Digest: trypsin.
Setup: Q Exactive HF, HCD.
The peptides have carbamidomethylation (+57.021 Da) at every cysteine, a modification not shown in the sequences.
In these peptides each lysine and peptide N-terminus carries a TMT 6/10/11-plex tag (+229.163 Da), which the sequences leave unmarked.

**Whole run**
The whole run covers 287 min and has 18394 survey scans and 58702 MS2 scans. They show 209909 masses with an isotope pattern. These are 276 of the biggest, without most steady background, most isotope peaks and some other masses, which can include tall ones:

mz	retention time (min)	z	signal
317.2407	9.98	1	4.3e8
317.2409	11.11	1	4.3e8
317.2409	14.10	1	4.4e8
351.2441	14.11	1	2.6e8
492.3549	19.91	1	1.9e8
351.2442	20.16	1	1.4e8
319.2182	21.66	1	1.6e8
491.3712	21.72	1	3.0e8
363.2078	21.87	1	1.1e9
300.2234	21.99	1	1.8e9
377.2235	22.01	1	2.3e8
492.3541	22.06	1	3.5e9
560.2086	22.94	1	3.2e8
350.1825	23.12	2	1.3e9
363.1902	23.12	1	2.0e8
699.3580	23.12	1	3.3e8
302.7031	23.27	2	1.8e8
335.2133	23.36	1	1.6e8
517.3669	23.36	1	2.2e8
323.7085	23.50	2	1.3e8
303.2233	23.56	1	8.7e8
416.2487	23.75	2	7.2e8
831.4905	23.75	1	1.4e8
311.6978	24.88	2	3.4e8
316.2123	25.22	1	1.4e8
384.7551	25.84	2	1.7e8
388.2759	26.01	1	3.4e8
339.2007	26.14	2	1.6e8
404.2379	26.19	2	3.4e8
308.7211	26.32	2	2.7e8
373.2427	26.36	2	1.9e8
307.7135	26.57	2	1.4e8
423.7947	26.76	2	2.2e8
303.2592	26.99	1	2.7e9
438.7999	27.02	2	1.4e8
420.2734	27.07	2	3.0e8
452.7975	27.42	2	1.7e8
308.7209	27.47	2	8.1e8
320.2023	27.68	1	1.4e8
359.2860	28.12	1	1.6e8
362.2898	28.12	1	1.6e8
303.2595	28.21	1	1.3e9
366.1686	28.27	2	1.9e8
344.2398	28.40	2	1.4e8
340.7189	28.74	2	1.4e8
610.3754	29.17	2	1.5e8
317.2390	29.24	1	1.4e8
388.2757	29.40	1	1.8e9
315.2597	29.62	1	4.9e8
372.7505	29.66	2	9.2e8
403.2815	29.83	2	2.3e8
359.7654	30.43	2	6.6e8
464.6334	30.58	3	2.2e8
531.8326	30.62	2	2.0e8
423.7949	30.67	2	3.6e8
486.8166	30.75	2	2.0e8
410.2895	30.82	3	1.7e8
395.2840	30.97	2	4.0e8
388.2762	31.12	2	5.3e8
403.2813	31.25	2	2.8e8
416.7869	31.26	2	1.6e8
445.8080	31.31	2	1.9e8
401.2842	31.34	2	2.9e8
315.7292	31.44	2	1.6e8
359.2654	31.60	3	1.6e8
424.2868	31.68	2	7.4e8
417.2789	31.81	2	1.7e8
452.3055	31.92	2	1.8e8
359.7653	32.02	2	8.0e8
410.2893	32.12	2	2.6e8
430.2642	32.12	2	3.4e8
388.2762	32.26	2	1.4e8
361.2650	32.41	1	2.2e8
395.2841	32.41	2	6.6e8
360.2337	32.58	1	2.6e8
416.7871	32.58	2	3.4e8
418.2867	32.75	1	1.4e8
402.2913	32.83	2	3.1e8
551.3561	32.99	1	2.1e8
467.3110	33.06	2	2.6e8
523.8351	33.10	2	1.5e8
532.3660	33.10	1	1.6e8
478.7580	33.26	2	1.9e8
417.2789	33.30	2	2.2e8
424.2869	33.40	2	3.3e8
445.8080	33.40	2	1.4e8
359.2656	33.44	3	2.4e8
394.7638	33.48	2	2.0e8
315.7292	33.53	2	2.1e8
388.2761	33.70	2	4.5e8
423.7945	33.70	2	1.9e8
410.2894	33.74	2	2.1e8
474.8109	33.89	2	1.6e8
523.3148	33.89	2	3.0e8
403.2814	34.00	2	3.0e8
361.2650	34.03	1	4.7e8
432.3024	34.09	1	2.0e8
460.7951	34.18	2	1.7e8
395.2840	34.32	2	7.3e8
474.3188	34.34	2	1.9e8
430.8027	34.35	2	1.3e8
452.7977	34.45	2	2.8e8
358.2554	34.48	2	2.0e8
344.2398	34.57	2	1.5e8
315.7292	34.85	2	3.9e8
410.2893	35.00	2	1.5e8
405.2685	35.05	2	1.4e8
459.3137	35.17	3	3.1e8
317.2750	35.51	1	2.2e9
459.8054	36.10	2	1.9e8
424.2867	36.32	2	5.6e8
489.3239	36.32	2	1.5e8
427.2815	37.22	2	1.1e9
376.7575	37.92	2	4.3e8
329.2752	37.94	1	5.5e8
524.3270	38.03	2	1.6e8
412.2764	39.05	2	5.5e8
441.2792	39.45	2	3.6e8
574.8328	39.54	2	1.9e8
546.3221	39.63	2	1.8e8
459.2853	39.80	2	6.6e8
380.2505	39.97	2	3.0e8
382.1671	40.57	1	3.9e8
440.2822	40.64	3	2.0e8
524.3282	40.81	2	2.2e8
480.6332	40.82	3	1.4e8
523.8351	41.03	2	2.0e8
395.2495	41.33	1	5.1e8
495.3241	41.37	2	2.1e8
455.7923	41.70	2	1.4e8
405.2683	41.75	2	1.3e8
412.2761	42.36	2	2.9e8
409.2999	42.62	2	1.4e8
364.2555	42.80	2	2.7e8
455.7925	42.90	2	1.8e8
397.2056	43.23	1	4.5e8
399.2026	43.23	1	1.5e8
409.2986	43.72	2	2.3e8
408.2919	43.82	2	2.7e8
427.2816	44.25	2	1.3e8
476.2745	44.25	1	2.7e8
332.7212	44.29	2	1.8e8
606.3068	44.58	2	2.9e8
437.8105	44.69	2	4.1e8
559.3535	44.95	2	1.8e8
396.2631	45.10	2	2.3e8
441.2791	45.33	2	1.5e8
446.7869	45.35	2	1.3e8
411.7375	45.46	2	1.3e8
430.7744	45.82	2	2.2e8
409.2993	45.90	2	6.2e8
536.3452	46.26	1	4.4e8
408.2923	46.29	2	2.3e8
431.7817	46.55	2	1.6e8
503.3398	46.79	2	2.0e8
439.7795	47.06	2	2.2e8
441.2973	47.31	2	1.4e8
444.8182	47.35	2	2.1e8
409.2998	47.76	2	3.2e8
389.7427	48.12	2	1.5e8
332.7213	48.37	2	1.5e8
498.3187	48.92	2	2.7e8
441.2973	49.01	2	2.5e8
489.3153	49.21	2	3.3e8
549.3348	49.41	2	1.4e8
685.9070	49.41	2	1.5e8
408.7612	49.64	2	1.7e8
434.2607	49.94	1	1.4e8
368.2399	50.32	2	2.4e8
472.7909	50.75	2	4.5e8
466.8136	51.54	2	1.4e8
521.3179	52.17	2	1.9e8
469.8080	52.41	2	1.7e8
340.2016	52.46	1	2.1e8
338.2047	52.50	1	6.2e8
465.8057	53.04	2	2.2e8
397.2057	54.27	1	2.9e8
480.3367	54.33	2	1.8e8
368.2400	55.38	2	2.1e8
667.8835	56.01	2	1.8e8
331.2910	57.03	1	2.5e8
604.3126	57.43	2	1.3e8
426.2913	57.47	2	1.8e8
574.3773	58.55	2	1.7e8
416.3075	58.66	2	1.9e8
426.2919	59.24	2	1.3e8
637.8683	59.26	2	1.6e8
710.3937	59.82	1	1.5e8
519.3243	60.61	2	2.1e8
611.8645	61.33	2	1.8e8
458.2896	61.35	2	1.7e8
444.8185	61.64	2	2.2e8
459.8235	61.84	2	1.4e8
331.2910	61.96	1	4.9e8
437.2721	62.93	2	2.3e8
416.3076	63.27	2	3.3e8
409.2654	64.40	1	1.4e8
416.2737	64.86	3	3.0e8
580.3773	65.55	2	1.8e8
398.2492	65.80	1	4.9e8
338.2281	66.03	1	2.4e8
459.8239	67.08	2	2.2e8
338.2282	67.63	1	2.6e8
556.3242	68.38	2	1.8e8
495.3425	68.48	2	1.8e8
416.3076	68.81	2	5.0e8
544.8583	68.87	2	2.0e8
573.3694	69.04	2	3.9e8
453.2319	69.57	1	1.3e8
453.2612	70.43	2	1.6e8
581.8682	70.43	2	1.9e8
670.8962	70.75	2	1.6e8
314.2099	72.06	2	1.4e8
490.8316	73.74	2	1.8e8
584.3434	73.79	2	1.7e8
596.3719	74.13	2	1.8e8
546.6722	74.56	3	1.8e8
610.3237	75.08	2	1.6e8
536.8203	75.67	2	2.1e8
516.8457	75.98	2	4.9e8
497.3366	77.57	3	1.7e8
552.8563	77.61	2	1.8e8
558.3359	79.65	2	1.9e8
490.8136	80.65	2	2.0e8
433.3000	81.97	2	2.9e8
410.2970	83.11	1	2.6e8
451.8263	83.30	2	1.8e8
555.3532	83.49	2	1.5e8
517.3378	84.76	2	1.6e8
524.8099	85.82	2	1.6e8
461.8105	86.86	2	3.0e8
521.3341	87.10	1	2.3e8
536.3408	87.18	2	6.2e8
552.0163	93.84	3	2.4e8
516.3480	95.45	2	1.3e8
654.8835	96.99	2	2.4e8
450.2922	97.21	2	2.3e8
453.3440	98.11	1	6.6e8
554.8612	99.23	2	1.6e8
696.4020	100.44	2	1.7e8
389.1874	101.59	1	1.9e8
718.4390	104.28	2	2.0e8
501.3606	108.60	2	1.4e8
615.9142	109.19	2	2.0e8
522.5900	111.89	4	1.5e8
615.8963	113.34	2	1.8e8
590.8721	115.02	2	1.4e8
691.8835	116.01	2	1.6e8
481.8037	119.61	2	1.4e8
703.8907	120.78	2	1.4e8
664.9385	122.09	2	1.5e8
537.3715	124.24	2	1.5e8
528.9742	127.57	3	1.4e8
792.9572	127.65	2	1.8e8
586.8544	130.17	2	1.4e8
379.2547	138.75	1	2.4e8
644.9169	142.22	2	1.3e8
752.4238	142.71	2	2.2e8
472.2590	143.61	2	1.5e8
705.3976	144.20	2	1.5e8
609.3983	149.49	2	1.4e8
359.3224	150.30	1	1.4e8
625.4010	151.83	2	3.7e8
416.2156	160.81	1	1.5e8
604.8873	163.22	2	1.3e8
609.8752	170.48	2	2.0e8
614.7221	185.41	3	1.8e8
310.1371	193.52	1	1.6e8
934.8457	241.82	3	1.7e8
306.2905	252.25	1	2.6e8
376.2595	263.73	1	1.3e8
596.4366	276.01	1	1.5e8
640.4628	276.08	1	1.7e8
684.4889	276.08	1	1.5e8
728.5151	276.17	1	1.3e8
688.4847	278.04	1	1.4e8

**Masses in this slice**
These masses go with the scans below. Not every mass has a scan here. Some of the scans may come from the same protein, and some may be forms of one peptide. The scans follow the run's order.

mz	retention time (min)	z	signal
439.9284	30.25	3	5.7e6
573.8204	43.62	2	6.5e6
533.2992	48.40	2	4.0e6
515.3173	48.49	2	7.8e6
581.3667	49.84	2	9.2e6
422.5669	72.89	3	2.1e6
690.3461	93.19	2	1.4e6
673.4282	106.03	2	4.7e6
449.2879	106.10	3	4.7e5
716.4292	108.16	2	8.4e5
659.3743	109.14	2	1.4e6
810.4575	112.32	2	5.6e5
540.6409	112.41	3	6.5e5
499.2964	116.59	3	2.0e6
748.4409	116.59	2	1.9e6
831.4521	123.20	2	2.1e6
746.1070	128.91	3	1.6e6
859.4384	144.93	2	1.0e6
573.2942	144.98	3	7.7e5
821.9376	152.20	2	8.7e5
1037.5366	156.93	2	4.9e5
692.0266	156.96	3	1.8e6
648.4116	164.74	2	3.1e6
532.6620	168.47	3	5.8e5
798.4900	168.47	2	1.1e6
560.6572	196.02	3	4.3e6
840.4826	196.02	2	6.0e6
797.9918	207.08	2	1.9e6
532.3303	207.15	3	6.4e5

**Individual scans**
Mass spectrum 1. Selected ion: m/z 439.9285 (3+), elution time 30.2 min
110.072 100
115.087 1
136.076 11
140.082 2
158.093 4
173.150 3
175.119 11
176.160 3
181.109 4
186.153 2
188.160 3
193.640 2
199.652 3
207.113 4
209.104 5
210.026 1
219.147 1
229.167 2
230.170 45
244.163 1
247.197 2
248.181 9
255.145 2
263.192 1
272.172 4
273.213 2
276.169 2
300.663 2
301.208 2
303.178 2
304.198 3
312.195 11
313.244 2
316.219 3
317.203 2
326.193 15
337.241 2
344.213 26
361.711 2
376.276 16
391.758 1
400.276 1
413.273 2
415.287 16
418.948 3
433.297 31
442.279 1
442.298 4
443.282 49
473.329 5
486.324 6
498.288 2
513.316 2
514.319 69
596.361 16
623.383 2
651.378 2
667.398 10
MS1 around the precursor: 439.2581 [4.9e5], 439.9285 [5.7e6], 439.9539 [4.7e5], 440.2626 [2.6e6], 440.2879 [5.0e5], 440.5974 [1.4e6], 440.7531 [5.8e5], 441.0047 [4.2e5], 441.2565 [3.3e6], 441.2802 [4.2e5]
Candidates: {"NVAHAYGK": "99%"}
Annotated peaks:
376.276	y1
433.297	y2
596.361	y3
667.398	y4
344.213	b1
443.282	b2
514.319	b3
651.378	b4
326.193	b4++
361.711	b5++
316.219	a1
415.287	a2
486.324	a3
623.383	a4
181.109	int(AH-CO)
209.104	int(AH)
110.072	H immonium
136.076	Y immonium
230.170	tag ion

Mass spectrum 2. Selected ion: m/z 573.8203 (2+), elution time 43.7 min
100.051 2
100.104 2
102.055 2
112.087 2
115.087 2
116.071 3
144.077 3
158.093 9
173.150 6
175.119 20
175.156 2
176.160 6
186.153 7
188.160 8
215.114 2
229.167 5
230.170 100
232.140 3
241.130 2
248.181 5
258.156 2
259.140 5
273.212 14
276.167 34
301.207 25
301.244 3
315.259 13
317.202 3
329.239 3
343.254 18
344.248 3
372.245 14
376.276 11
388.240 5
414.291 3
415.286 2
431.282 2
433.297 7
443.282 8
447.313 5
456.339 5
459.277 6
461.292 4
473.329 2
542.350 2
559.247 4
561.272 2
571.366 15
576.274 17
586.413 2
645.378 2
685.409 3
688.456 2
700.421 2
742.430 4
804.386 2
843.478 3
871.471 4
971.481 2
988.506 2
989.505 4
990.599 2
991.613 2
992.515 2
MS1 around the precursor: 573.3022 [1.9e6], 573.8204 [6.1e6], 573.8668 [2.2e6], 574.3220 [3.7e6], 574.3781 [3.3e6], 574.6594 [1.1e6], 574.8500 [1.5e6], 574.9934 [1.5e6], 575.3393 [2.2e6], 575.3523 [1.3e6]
Candidates: {"ILDNGETR": "99%"}
Annotated peaks:
175.119	y1
276.167	y2
576.274	y5
804.386	y7
343.254	b1
456.339	b2
571.366	b3
685.409	b4
742.430	b5
871.471	b6
158.093	y1-NH3
258.156	y2-H2O
259.140	y2-NH3
559.247	y5-NH3
315.259	a1
843.478	a6
102.055	E immonium
112.087	R-NH3 immonium
230.170	tag ion

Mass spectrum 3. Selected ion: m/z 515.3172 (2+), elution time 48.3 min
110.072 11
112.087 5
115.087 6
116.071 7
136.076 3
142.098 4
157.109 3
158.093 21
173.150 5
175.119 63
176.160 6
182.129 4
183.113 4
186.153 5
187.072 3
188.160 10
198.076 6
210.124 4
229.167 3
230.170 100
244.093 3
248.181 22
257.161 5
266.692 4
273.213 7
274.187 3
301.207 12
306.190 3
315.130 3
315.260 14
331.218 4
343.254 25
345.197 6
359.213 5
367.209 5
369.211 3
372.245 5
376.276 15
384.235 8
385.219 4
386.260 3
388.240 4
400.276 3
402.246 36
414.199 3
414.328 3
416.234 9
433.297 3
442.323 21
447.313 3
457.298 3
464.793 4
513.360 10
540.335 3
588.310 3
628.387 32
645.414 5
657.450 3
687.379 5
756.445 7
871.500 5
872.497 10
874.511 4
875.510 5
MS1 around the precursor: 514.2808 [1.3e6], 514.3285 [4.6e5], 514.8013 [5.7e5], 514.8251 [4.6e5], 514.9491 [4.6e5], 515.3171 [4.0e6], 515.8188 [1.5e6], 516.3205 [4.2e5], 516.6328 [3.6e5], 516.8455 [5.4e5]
Candidates: {"LVADQVR": "99%"}
Annotated peaks:
175.119	y1
274.187	y2
402.246	y3
588.310	y5
687.379	y6
343.254	b1
442.323	b2
513.360	b3
628.387	b4
756.445	b5
157.109	y1-H2O
158.093	y1-NH3
257.161	y2-NH3
384.235	y3-H2O
385.219	y3-NH3
315.260	a1
414.328	a2
187.072	int(AD)
244.093	int(DQ)
315.130	int(ADQ)
414.199	int(VADQ)
112.087	R-NH3 immonium
230.170	tag ion

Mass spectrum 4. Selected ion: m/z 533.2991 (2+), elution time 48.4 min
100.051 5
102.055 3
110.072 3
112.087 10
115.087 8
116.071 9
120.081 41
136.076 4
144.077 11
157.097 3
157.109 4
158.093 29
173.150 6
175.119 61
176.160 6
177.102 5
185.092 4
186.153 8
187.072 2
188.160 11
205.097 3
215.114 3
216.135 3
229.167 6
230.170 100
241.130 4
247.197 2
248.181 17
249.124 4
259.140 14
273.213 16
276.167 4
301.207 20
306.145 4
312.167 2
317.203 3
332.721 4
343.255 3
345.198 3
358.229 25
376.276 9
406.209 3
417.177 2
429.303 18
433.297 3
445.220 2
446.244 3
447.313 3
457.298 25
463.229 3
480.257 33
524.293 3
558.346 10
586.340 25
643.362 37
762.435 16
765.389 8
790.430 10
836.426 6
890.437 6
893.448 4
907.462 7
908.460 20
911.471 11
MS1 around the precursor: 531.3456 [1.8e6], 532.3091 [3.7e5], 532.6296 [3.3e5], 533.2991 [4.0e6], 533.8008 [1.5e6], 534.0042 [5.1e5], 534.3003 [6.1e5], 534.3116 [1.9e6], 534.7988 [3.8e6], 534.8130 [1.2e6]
Candidates: {"AGVEGFTR": "99%"}
Annotated peaks:
175.119	y1
276.167	y2
480.257	y4
765.389	y7
301.207	b1
358.229	b2
457.298	b3
586.340	b4
643.362	b5
790.430	b6
157.109	y1-H2O
158.093	y1-NH3
259.140	y2-NH3
406.209	y3-NH3
463.229	y4-NH3
273.213	a1
429.303	a3
558.346	a4
762.435	a6
524.293	prec-H2O++
157.097	int(GV)
177.102	int(GF-CO)
187.072	int(EG)
205.097	int(GF)
249.124	int(FT)
306.145	int(GFT)
102.055	E immonium
112.087	R-NH3 immonium
120.081	F immonium
230.170	tag ion

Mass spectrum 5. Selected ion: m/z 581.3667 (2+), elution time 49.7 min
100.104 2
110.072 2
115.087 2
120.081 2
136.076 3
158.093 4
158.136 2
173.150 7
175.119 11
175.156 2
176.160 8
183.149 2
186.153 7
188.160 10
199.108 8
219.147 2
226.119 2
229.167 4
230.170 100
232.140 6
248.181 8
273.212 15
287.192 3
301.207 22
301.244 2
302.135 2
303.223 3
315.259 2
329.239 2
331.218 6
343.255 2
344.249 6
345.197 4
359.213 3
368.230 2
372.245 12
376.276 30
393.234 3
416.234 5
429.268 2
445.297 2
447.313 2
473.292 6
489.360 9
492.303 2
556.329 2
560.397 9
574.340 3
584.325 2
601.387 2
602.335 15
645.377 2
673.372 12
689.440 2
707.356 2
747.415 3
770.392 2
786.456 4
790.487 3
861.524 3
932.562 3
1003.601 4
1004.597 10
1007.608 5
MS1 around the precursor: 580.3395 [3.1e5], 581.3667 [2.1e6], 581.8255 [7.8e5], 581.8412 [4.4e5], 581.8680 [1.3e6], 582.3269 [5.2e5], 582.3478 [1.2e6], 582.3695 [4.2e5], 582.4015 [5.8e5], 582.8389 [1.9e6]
Candidates: {"AATEALK": "98%"}
Annotated peaks:
376.276	y1
489.360	y2
560.397	y3
689.440	y4
790.487	y5
861.524	y6
301.207	b1
372.245	b2
473.292	b3
602.335	b4
673.372	b5
786.456	b6
584.325	b4-H2O
273.212	a1
344.249	a2
445.297	a3
574.340	a4
645.377	a5
302.135	int(ATE)
230.170	tag ion

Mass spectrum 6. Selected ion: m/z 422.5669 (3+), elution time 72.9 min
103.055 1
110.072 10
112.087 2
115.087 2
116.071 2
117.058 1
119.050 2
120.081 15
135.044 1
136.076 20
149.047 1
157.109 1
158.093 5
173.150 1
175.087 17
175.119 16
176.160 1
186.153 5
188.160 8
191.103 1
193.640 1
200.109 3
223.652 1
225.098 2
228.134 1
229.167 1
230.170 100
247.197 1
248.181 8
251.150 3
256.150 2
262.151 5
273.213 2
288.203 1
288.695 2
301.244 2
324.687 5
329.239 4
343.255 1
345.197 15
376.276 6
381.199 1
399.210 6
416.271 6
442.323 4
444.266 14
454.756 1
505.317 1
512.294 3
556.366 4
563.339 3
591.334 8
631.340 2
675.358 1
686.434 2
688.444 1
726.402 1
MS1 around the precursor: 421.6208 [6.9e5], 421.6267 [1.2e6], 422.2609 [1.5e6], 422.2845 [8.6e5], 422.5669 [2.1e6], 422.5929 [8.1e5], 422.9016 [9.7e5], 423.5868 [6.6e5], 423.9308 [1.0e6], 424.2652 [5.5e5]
Candidates: {"DVFYLHSR": "99%"}
Annotated peaks:
175.119	y1
262.151	y2
399.210	y3
200.109	y3++
512.294	y4
675.358	y5
345.197	b1
444.266	b2
591.334	b3
157.109	y1-H2O
158.093	y1-NH3
381.199	y3-H2O
191.103	y3-H2O++
416.271	a2
563.339	a3
110.072	H immonium
112.087	R-NH3 immonium
120.081	F immonium
136.076	Y immonium
230.170	tag ion

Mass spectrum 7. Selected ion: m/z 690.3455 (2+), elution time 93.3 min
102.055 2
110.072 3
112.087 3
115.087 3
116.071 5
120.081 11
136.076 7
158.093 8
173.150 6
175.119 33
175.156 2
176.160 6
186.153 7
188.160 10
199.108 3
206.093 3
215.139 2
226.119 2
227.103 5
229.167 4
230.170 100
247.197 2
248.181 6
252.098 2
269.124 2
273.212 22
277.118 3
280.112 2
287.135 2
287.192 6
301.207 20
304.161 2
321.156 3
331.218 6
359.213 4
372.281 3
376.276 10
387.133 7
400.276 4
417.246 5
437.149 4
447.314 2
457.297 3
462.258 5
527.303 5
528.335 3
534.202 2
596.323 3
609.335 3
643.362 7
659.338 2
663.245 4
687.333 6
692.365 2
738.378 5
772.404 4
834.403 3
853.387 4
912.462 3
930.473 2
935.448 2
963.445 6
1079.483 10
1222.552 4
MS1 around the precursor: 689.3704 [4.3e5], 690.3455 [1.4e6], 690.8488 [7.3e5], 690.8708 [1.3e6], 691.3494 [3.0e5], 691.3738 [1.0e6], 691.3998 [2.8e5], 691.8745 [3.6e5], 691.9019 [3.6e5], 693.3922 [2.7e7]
Candidates: {"APECFEIER": "99%"}
Annotated peaks:
175.119	y1
304.161	y2
417.246	y3
853.387	y6
1079.483	y8
301.207	b1
527.303	b3
687.333	b4
834.403	b5
963.445	b6
158.093	y1-NH3
287.135	y2-NH3
273.212	a1
659.338	a4
935.448	a6
387.133	int(PEC)
437.149	int(ECF)
534.202	int(PECF)
663.245	int(PECFE)
102.055	E immonium
112.087	R-NH3 immonium
120.081	F immonium
230.170	tag ion

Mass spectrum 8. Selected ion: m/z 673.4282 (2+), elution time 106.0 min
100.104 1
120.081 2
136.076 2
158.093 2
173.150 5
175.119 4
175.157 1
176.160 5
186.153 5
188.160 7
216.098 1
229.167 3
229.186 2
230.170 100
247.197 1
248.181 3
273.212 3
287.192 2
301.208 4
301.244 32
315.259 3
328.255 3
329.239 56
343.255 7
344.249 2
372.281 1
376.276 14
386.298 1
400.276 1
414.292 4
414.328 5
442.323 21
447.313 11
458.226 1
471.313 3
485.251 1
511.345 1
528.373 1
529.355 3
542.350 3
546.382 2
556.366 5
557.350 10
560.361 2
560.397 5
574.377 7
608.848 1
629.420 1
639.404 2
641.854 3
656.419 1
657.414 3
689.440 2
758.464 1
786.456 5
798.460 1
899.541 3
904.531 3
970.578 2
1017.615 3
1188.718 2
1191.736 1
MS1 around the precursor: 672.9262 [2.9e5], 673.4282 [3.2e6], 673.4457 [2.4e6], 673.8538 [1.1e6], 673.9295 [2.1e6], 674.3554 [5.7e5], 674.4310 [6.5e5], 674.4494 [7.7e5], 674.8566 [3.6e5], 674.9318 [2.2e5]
Candidates: {"VLSQEIAK": "99%"}
Annotated peaks:
376.276	y1
447.313	y2
560.397	y3
689.440	y4
904.531	y6
1017.615	y7
329.239	b1
442.323	b2
529.355	b3
657.414	b4
786.456	b5
899.541	b6
970.578	b7
511.345	b3-H2O
639.404	b4-H2O
301.244	a1
414.328	a2
629.420	a4
758.464	a5
216.098	int(SQ)
458.226	int(LSQE)
230.170	tag ion

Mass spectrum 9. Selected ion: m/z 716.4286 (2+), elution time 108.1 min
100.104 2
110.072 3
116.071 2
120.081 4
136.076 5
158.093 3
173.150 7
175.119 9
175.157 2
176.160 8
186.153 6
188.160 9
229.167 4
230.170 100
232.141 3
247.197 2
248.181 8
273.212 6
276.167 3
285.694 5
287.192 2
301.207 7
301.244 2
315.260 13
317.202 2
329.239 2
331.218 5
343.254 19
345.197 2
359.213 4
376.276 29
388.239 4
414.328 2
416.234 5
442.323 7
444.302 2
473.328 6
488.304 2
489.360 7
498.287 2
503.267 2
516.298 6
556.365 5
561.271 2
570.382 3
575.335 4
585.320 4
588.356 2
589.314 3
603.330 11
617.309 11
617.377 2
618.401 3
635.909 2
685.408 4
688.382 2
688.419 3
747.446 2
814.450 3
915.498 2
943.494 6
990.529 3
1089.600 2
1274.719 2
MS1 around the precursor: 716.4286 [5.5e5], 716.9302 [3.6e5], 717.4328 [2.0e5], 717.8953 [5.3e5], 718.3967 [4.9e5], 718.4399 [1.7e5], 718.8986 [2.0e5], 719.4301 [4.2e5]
Candidates: {"LVNEEEIK": "99%"}
Annotated peaks:
376.276	y1
489.360	y2
618.401	y3
747.446	y4
990.529	y6
1089.600	y7
343.254	b1
442.323	b2
556.365	b3
685.408	b4
814.450	b5
943.494	b6
315.260	a1
414.328	a2
915.498	a6
230.170	tag ion

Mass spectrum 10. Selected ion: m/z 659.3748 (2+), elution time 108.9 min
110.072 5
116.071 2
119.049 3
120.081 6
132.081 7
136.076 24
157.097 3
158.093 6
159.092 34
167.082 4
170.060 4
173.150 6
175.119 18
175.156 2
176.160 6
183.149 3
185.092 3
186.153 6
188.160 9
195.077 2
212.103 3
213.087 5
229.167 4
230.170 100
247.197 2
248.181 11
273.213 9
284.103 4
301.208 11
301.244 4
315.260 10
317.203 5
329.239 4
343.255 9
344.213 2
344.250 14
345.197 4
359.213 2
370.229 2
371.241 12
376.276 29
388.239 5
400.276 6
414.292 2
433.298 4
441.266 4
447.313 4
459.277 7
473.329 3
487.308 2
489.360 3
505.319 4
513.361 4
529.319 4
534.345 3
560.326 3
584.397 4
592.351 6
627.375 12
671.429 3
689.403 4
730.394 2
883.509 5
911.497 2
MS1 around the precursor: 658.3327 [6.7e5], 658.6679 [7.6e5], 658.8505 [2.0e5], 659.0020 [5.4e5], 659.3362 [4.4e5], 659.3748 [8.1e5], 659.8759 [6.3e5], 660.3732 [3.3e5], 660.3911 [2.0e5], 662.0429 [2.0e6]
Candidates: {"IGLASPDM(+15.99)IR": "85%"}
Annotated peaks:
175.119	y1
343.255	b1
400.276	b2
513.361	b3
584.397	b4
671.429	b5
883.509	b7
158.093	y1-NH3
371.241	y3-CH4SO
911.497	y9-CH4SO
315.260	a1
627.375	prec-CH4SO++
230.170	tag ion

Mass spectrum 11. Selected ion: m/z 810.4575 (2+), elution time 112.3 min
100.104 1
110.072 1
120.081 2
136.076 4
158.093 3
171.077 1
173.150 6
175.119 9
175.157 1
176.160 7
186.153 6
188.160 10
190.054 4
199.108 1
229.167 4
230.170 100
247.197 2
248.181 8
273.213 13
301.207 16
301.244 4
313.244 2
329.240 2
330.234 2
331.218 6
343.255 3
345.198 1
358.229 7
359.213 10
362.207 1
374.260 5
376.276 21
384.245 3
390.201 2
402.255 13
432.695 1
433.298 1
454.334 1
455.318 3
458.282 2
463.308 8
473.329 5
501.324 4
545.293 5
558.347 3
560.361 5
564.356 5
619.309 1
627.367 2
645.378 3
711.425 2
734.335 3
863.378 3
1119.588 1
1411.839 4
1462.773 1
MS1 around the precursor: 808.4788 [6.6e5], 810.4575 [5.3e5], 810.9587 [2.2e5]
Candidates: {"ATVGSYTFTSK": "99%"}
Annotated peaks:
376.276	y1
463.308	y2
564.356	y3
711.425	y4
1119.588	y8
301.207	b1
402.255	b2
501.324	b3
558.347	b4
645.378	b5
384.245	b2-H2O
627.367	b5-H2O
273.213	a1
374.260	a2
473.329	a3
120.081	F immonium
136.076	Y immonium
230.170	tag ion

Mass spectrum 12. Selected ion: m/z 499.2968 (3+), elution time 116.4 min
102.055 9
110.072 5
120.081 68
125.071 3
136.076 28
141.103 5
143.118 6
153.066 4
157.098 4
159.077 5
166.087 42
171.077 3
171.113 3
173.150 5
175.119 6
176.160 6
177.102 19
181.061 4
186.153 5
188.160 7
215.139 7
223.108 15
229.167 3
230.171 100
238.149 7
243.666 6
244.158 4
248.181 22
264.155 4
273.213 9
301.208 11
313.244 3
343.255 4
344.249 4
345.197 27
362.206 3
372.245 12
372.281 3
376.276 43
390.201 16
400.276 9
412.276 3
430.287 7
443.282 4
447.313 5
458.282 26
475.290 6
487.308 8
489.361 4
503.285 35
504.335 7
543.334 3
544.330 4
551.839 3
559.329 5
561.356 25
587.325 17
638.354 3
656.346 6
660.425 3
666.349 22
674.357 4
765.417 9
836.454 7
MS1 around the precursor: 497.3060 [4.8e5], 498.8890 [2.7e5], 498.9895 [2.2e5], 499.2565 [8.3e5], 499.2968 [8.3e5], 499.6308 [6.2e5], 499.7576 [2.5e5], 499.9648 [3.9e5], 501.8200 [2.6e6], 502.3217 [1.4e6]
Candidates: {"CIYVAVGQK": "99%"}
Annotated peaks:
376.276	y1
504.335	y2
561.356	y3
660.425	y4
390.201	b1
503.285	b2
666.349	b3
765.417	b4
836.454	b5
487.308	y2-NH3
244.158	y2-NH3++
544.330	y3-NH3
362.206	a1
475.290	a2
638.354	a3
136.076	Y immonium
230.171	tag ion

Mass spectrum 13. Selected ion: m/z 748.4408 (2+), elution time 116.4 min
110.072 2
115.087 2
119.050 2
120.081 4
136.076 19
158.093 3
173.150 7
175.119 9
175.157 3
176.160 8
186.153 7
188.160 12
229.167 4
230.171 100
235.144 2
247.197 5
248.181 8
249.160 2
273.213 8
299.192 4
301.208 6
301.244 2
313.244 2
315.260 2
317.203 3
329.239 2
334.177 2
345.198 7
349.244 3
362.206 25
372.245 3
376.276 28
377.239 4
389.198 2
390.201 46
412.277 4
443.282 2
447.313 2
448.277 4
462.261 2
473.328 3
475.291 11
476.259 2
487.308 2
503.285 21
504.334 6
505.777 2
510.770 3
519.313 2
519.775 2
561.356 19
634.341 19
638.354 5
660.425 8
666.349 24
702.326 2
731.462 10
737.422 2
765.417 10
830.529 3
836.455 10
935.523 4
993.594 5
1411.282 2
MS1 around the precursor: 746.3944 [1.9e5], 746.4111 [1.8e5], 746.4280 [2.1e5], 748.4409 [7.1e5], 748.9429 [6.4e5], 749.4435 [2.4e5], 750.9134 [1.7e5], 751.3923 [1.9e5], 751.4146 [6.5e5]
Same neutral mass as scan 12, in a different charge state and at about the same time. Shared peaks include that scan's b2, b3, b4, b5, y1, y2, y3 and y4.
Candidates: {"CIYVAVGQK": "99%"}
Annotated peaks:
376.276	y1
504.334	y2
561.356	y3
660.425	y4
731.462	y5
830.529	y6
993.594	y7
390.201	b1
503.285	b2
666.349	b3
765.417	b4
836.455	b5
935.523	b6
487.308	y2-NH3
362.206	a1
475.291	a2
638.354	a3
737.422	a4
334.177	int(YVA)
136.076	Y immonium
230.171	tag ion

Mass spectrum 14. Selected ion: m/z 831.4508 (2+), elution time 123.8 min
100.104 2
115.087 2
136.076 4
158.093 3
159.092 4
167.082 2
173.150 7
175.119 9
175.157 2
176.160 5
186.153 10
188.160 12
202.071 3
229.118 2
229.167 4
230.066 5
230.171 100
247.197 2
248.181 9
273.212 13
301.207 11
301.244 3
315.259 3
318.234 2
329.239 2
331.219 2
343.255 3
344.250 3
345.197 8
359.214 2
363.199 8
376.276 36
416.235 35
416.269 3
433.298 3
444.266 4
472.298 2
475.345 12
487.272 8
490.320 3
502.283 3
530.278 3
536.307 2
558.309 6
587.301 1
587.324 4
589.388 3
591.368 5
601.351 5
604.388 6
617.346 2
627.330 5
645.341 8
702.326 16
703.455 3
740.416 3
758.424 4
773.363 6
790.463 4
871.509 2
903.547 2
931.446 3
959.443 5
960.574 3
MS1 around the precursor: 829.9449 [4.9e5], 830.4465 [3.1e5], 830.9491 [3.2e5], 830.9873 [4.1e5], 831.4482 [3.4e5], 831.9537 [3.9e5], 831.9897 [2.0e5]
Candidates: {"ADNGDAWVEVK": "99%"}
Annotated peaks:
376.276	y1
475.345	y2
604.388	y3
703.455	y4
960.574	y6
301.207	b1
416.235	b2
530.278	b3
587.301	b4
702.326	b5
773.363	b6
959.443	b7
273.212	a1
502.283	a3
931.446	a7
159.092	W immonium
230.171	tag ion

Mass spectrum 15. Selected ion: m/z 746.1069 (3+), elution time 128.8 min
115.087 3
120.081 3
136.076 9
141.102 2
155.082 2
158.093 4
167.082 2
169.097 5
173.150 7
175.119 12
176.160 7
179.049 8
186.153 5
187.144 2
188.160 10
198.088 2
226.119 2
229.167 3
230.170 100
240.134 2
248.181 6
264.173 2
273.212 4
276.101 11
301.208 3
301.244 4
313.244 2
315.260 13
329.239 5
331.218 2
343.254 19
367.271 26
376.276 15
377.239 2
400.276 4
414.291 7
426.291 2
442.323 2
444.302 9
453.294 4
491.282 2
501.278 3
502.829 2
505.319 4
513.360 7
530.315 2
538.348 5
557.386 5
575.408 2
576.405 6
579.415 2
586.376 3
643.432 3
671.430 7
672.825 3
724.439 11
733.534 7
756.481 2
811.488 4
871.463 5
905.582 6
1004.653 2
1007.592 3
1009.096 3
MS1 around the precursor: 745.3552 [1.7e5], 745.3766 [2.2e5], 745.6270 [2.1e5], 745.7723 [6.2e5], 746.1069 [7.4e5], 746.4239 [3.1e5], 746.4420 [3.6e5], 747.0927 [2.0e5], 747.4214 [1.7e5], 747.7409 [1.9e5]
Candidates: {"ITLNM(+15.99)GVGEAVGDKK isolated at M+1": "99%"}
Annotated peaks:
376.276	y1
733.534	y2
367.271	y2++
905.582	y4
453.294	y4++
1004.653	y5
502.829	y5++
538.348	y6++
343.254	b1
444.302	b2
557.386	b3
671.430	b4
426.291	b2-H2O
811.488	b6-CH4SO
315.260	a1
643.432	a4
724.439	prec-CH4SO+++
530.315	int(GDK)
230.170	tag ion

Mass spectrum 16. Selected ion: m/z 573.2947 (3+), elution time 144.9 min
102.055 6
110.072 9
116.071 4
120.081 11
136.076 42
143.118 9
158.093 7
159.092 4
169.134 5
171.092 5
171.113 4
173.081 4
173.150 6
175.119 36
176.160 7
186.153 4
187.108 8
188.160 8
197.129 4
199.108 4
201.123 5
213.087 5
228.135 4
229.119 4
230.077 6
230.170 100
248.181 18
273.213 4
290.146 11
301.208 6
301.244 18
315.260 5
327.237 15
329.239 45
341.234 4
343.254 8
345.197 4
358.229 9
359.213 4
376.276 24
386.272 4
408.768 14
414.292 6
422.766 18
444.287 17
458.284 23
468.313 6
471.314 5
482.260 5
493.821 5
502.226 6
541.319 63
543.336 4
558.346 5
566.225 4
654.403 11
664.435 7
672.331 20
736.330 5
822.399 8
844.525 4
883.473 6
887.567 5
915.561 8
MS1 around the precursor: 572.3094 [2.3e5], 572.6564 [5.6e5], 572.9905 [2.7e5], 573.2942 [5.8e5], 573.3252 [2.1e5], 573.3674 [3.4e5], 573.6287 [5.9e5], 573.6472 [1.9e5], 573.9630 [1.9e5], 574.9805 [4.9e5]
Candidates: {"VPDINDVGLM(+15.99)EDR": "99%"}
Annotated peaks:
175.119	y1
290.146	y2
566.225	y4
736.330	y6
329.239	b1
541.319	b3
654.403	b4
883.473	b6
158.093	y1-NH3
502.226	y4-CH4SO
672.331	y6-CH4SO
301.244	a1
102.055	E immonium
230.170	tag ion

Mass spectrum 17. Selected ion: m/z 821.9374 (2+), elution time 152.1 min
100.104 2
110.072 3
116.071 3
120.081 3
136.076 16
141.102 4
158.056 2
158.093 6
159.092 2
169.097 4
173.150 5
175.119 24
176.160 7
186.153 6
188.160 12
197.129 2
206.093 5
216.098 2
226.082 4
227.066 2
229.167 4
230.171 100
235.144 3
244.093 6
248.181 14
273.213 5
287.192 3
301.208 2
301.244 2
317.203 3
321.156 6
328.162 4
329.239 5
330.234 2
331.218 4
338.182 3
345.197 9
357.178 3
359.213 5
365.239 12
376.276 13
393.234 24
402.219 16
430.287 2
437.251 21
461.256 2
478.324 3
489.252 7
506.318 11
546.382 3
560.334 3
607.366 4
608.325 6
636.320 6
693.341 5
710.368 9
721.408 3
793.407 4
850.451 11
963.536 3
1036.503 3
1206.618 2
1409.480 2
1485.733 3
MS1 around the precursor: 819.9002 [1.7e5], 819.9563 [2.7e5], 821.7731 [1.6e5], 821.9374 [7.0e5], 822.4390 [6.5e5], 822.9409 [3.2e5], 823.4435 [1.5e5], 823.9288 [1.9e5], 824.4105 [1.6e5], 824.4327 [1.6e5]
Candidates: {"YITNEIQDVYR": "99%"}
Annotated peaks:
175.119	y1
338.182	y2
437.251	y3
1036.503	y8
393.234	b1
506.318	b2
607.366	b3
721.408	b4
850.451	b5
963.536	b6
1206.618	b8
158.093	y1-NH3
321.156	y2-NH3
365.239	a1
478.324	a2
357.178	int(NEI)
136.076	Y immonium
230.171	tag ion

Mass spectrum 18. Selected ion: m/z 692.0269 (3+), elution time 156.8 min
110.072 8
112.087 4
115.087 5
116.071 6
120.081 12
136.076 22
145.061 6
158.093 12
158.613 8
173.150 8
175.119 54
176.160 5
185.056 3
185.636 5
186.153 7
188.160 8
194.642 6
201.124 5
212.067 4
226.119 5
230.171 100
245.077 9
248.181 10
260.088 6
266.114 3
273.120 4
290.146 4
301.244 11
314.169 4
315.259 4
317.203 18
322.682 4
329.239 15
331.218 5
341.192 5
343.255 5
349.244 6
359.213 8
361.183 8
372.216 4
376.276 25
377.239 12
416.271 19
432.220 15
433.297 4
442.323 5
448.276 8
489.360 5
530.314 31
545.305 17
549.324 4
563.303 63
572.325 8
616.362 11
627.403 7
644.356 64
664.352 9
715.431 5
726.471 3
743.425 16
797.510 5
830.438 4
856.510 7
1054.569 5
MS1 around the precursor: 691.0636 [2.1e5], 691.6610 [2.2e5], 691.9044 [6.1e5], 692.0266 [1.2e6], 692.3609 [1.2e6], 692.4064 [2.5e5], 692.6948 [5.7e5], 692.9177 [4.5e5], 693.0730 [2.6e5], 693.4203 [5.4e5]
Candidates: {"SVNNVLSGDEDAVIAADR": "99%"}
Annotated peaks:
175.119	y1
290.146	y2
361.183	y3
432.220	y4
545.305	y5
830.438	y8
317.203	b1
416.271	b2
530.314	b3
644.356	b4
743.425	b5
856.510	b6
158.093	y1-NH3
273.120	y2-NH3
616.362	a4
715.431	a5
260.088	int(SGD)
112.087	R-NH3 immonium
230.171	tag ion

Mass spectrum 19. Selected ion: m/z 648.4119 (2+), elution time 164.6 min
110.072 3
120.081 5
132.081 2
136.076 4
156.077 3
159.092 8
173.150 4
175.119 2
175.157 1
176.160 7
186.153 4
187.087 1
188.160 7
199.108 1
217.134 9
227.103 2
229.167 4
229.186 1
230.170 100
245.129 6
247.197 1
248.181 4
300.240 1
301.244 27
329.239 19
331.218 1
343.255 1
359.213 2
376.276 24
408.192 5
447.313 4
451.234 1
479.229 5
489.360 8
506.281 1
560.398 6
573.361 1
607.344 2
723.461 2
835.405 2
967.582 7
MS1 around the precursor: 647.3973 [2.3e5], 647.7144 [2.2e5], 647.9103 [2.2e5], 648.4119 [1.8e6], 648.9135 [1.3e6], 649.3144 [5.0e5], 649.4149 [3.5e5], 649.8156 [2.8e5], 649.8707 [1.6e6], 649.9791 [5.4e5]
Candidates: {"VPFYAIK": "99%"}
Annotated peaks:
376.276	y1
489.360	y2
560.398	y3
723.461	y4
967.582	y6
329.239	b1
573.361	b3
301.244	a1
408.192	int(PFY)
479.229	int(PFYA)
120.081	F immonium
136.076	Y immonium
230.170	tag ion

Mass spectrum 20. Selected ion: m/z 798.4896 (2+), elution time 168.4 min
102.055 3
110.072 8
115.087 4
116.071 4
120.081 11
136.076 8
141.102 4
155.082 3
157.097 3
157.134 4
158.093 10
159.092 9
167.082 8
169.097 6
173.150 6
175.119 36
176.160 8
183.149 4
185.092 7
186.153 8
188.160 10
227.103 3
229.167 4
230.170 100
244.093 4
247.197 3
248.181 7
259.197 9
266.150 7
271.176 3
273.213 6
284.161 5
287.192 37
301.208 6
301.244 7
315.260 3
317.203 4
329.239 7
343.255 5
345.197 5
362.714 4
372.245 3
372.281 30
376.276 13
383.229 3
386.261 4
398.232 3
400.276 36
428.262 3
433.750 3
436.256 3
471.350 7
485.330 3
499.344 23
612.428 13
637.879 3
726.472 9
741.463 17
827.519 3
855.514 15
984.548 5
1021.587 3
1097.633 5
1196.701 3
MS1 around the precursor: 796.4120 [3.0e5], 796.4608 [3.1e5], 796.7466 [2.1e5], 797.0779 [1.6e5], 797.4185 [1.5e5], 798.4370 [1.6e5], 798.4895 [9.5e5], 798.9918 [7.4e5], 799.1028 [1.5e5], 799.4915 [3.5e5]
Candidates: {"GIVLNEPSVVAIR": "99%"}
Annotated peaks:
175.119	y1
741.463	y7
984.548	y9
1097.633	y10
1196.701	y11
287.192	b1
400.276	b2
499.344	b3
612.428	b4
726.472	b5
855.514	b6
158.093	y1-NH3
271.176	y2-NH3
1021.587	b8-H2O
259.197	a1
372.281	a2
471.350	a3
827.519	a6
157.097	int(PS-CO)
167.082	int(PS-H2O)
185.092	int(PS)
227.103	int(EP)
244.093	int(NE)
266.150	int(PSV-H2O)
284.161	int(PSV)
383.229	int(PSVV)
102.055	E immonium
230.170	tag ion

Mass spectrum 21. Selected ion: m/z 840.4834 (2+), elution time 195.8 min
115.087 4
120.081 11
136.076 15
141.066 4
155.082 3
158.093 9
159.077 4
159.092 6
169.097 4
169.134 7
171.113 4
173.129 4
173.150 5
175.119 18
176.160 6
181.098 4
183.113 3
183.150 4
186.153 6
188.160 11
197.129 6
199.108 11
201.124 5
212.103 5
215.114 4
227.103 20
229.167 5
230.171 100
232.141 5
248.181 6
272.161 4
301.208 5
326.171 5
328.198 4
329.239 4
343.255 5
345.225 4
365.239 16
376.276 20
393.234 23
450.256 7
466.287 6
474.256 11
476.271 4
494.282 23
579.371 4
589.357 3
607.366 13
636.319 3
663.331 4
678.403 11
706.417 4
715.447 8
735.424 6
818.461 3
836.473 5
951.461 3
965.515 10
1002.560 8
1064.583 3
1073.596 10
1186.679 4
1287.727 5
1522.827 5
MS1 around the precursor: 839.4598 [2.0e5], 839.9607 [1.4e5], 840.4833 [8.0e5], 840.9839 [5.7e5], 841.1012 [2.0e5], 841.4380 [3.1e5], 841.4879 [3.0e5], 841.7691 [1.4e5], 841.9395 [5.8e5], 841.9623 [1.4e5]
Candidates: {"YTLAGTEVSALLGR": "99%"}
Annotated peaks:
175.119	y1
232.141	y2
345.225	y3
715.447	y7
1002.560	y10
1073.596	y11
1186.679	y12
1287.727	y13
393.234	b1
494.282	b2
607.366	b3
678.403	b4
735.424	b5
836.473	b6
965.515	b7
1064.583	b8
158.093	y1-NH3
215.114	y2-NH3
328.198	y3-NH3
476.271	b2-H2O
589.357	b3-H2O
818.461	b6-H2O
365.239	a1
466.287	a2
579.371	a3
141.066	int(GT-H2O)
159.077	int(GT)
171.113	int(LG)
272.161	int(SAL)
136.076	Y immonium
230.171	tag ion

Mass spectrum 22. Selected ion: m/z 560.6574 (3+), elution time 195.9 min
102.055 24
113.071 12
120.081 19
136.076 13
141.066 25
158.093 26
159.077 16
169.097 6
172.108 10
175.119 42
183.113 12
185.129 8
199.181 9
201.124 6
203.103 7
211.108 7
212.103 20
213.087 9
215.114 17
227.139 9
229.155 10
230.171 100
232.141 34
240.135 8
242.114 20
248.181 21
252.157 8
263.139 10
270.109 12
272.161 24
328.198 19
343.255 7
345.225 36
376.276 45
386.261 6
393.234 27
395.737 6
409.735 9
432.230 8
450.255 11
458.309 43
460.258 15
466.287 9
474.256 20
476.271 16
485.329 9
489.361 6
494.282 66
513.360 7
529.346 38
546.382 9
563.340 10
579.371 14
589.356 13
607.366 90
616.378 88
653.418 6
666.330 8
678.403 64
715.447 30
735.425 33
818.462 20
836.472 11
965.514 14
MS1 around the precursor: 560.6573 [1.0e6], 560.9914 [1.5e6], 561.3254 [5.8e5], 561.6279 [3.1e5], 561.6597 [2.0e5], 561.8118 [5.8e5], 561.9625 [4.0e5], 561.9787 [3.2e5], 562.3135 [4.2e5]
The same neutral mass as scan 21, at another charge and at about the same time. Shared peaks include scan 21's b4, b5, b6, b7, y1, y2, y3 and y7.
Candidates: {"YTLAGTEVSALLGR": "99%"}
Annotated peaks:
175.119	y1
232.141	y2
345.225	y3
458.309	y4
529.346	y5
616.378	y6
715.447	y7
393.234	b1
494.282	b2
607.366	b3
678.403	b4
735.425	b5
836.472	b6
965.514	b7
158.093	y1-NH3
215.114	y2-NH3
328.198	y3-NH3
476.271	b2-H2O
589.356	b3-H2O
818.462	b6-H2O
466.287	a2
579.371	a3
141.066	int(GT-H2O)
159.077	int(GT)
185.129	int(LA)
272.161	int(SAL)
102.055	E immonium
136.076	Y immonium
230.171	tag ion

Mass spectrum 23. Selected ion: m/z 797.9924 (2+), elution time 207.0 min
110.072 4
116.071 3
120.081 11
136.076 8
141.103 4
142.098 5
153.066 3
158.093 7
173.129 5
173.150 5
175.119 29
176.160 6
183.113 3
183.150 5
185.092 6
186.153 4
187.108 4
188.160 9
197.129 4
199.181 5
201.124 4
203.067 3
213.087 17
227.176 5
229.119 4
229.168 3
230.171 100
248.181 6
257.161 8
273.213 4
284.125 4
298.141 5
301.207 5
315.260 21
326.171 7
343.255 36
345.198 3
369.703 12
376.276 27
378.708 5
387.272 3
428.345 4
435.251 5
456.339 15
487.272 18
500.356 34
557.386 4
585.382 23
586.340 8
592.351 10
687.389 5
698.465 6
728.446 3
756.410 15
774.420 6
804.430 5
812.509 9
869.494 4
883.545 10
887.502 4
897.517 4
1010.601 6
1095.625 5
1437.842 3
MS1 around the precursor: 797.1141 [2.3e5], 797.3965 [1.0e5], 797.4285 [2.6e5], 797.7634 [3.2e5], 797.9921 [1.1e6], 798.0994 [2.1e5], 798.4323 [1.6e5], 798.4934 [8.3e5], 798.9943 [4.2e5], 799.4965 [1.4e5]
Candidates: {"LLELNAPDIIVR": "99%"}
Annotated peaks:
175.119	y1
387.272	y3
500.356	y4
897.517	y8
1010.601	y9
343.255	b1
456.339	b2
585.382	b3
698.465	b4
812.509	b5
883.545	b6
1095.625	b8
158.093	y1-NH3
257.161	y2-NH3
315.260	a1
428.345	a2
557.386	a3
284.125	int(APD)
326.171	int(PDI)
230.171	tag ion

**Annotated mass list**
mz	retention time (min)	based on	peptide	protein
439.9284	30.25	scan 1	NVAHAYGK	-
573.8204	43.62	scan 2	ILDNGETR	-
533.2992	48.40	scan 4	AGVEGFTR	-
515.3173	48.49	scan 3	LVADQVR	-
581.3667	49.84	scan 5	AATEALK	-
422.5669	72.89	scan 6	DVFYLHSR	atpA
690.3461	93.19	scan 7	APECFEIER	-
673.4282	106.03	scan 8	VLSQEIAK	-
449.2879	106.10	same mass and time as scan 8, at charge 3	VLSQEIAK	-
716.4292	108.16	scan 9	LVNEEEIK	-
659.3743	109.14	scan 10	IGLASPDM(+15.99)IR	-
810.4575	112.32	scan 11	ATVGSYTFTSK	-
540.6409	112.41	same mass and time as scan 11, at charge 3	ATVGSYTFTSK	-
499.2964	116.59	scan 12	CIYVAVGQK	ATP synthase subunit alpha (A0A6S9XZE1)
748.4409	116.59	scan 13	CIYVAVGQK	ATP synthase subunit alpha (A0A6S9XZE1)
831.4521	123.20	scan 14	ADNGDAWVEVK	-
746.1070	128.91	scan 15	ITLNM(+15.99)GVGEAVGDKK isolated at M+1	-
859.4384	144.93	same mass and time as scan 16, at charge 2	VPDINDVGLM(+15.99)EDR	-
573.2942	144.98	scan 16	VPDINDVGLM(+15.99)EDR	-
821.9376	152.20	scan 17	YITNEIQDVYR	-
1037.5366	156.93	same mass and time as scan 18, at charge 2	SVNNVLSGDEDAVIAADR	-
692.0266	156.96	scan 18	SVNNVLSGDEDAVIAADR	-
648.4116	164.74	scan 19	VPFYAIK	-
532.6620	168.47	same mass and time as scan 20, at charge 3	GIVLNEPSVVAIR	-
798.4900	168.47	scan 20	GIVLNEPSVVAIR	-
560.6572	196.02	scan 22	YTLAGTEVSALLGR	-
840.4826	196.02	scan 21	YTLAGTEVSALLGR	-
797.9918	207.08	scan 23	LLELNAPDIIVR	-
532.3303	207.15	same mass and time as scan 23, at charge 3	LLELNAPDIIVR	-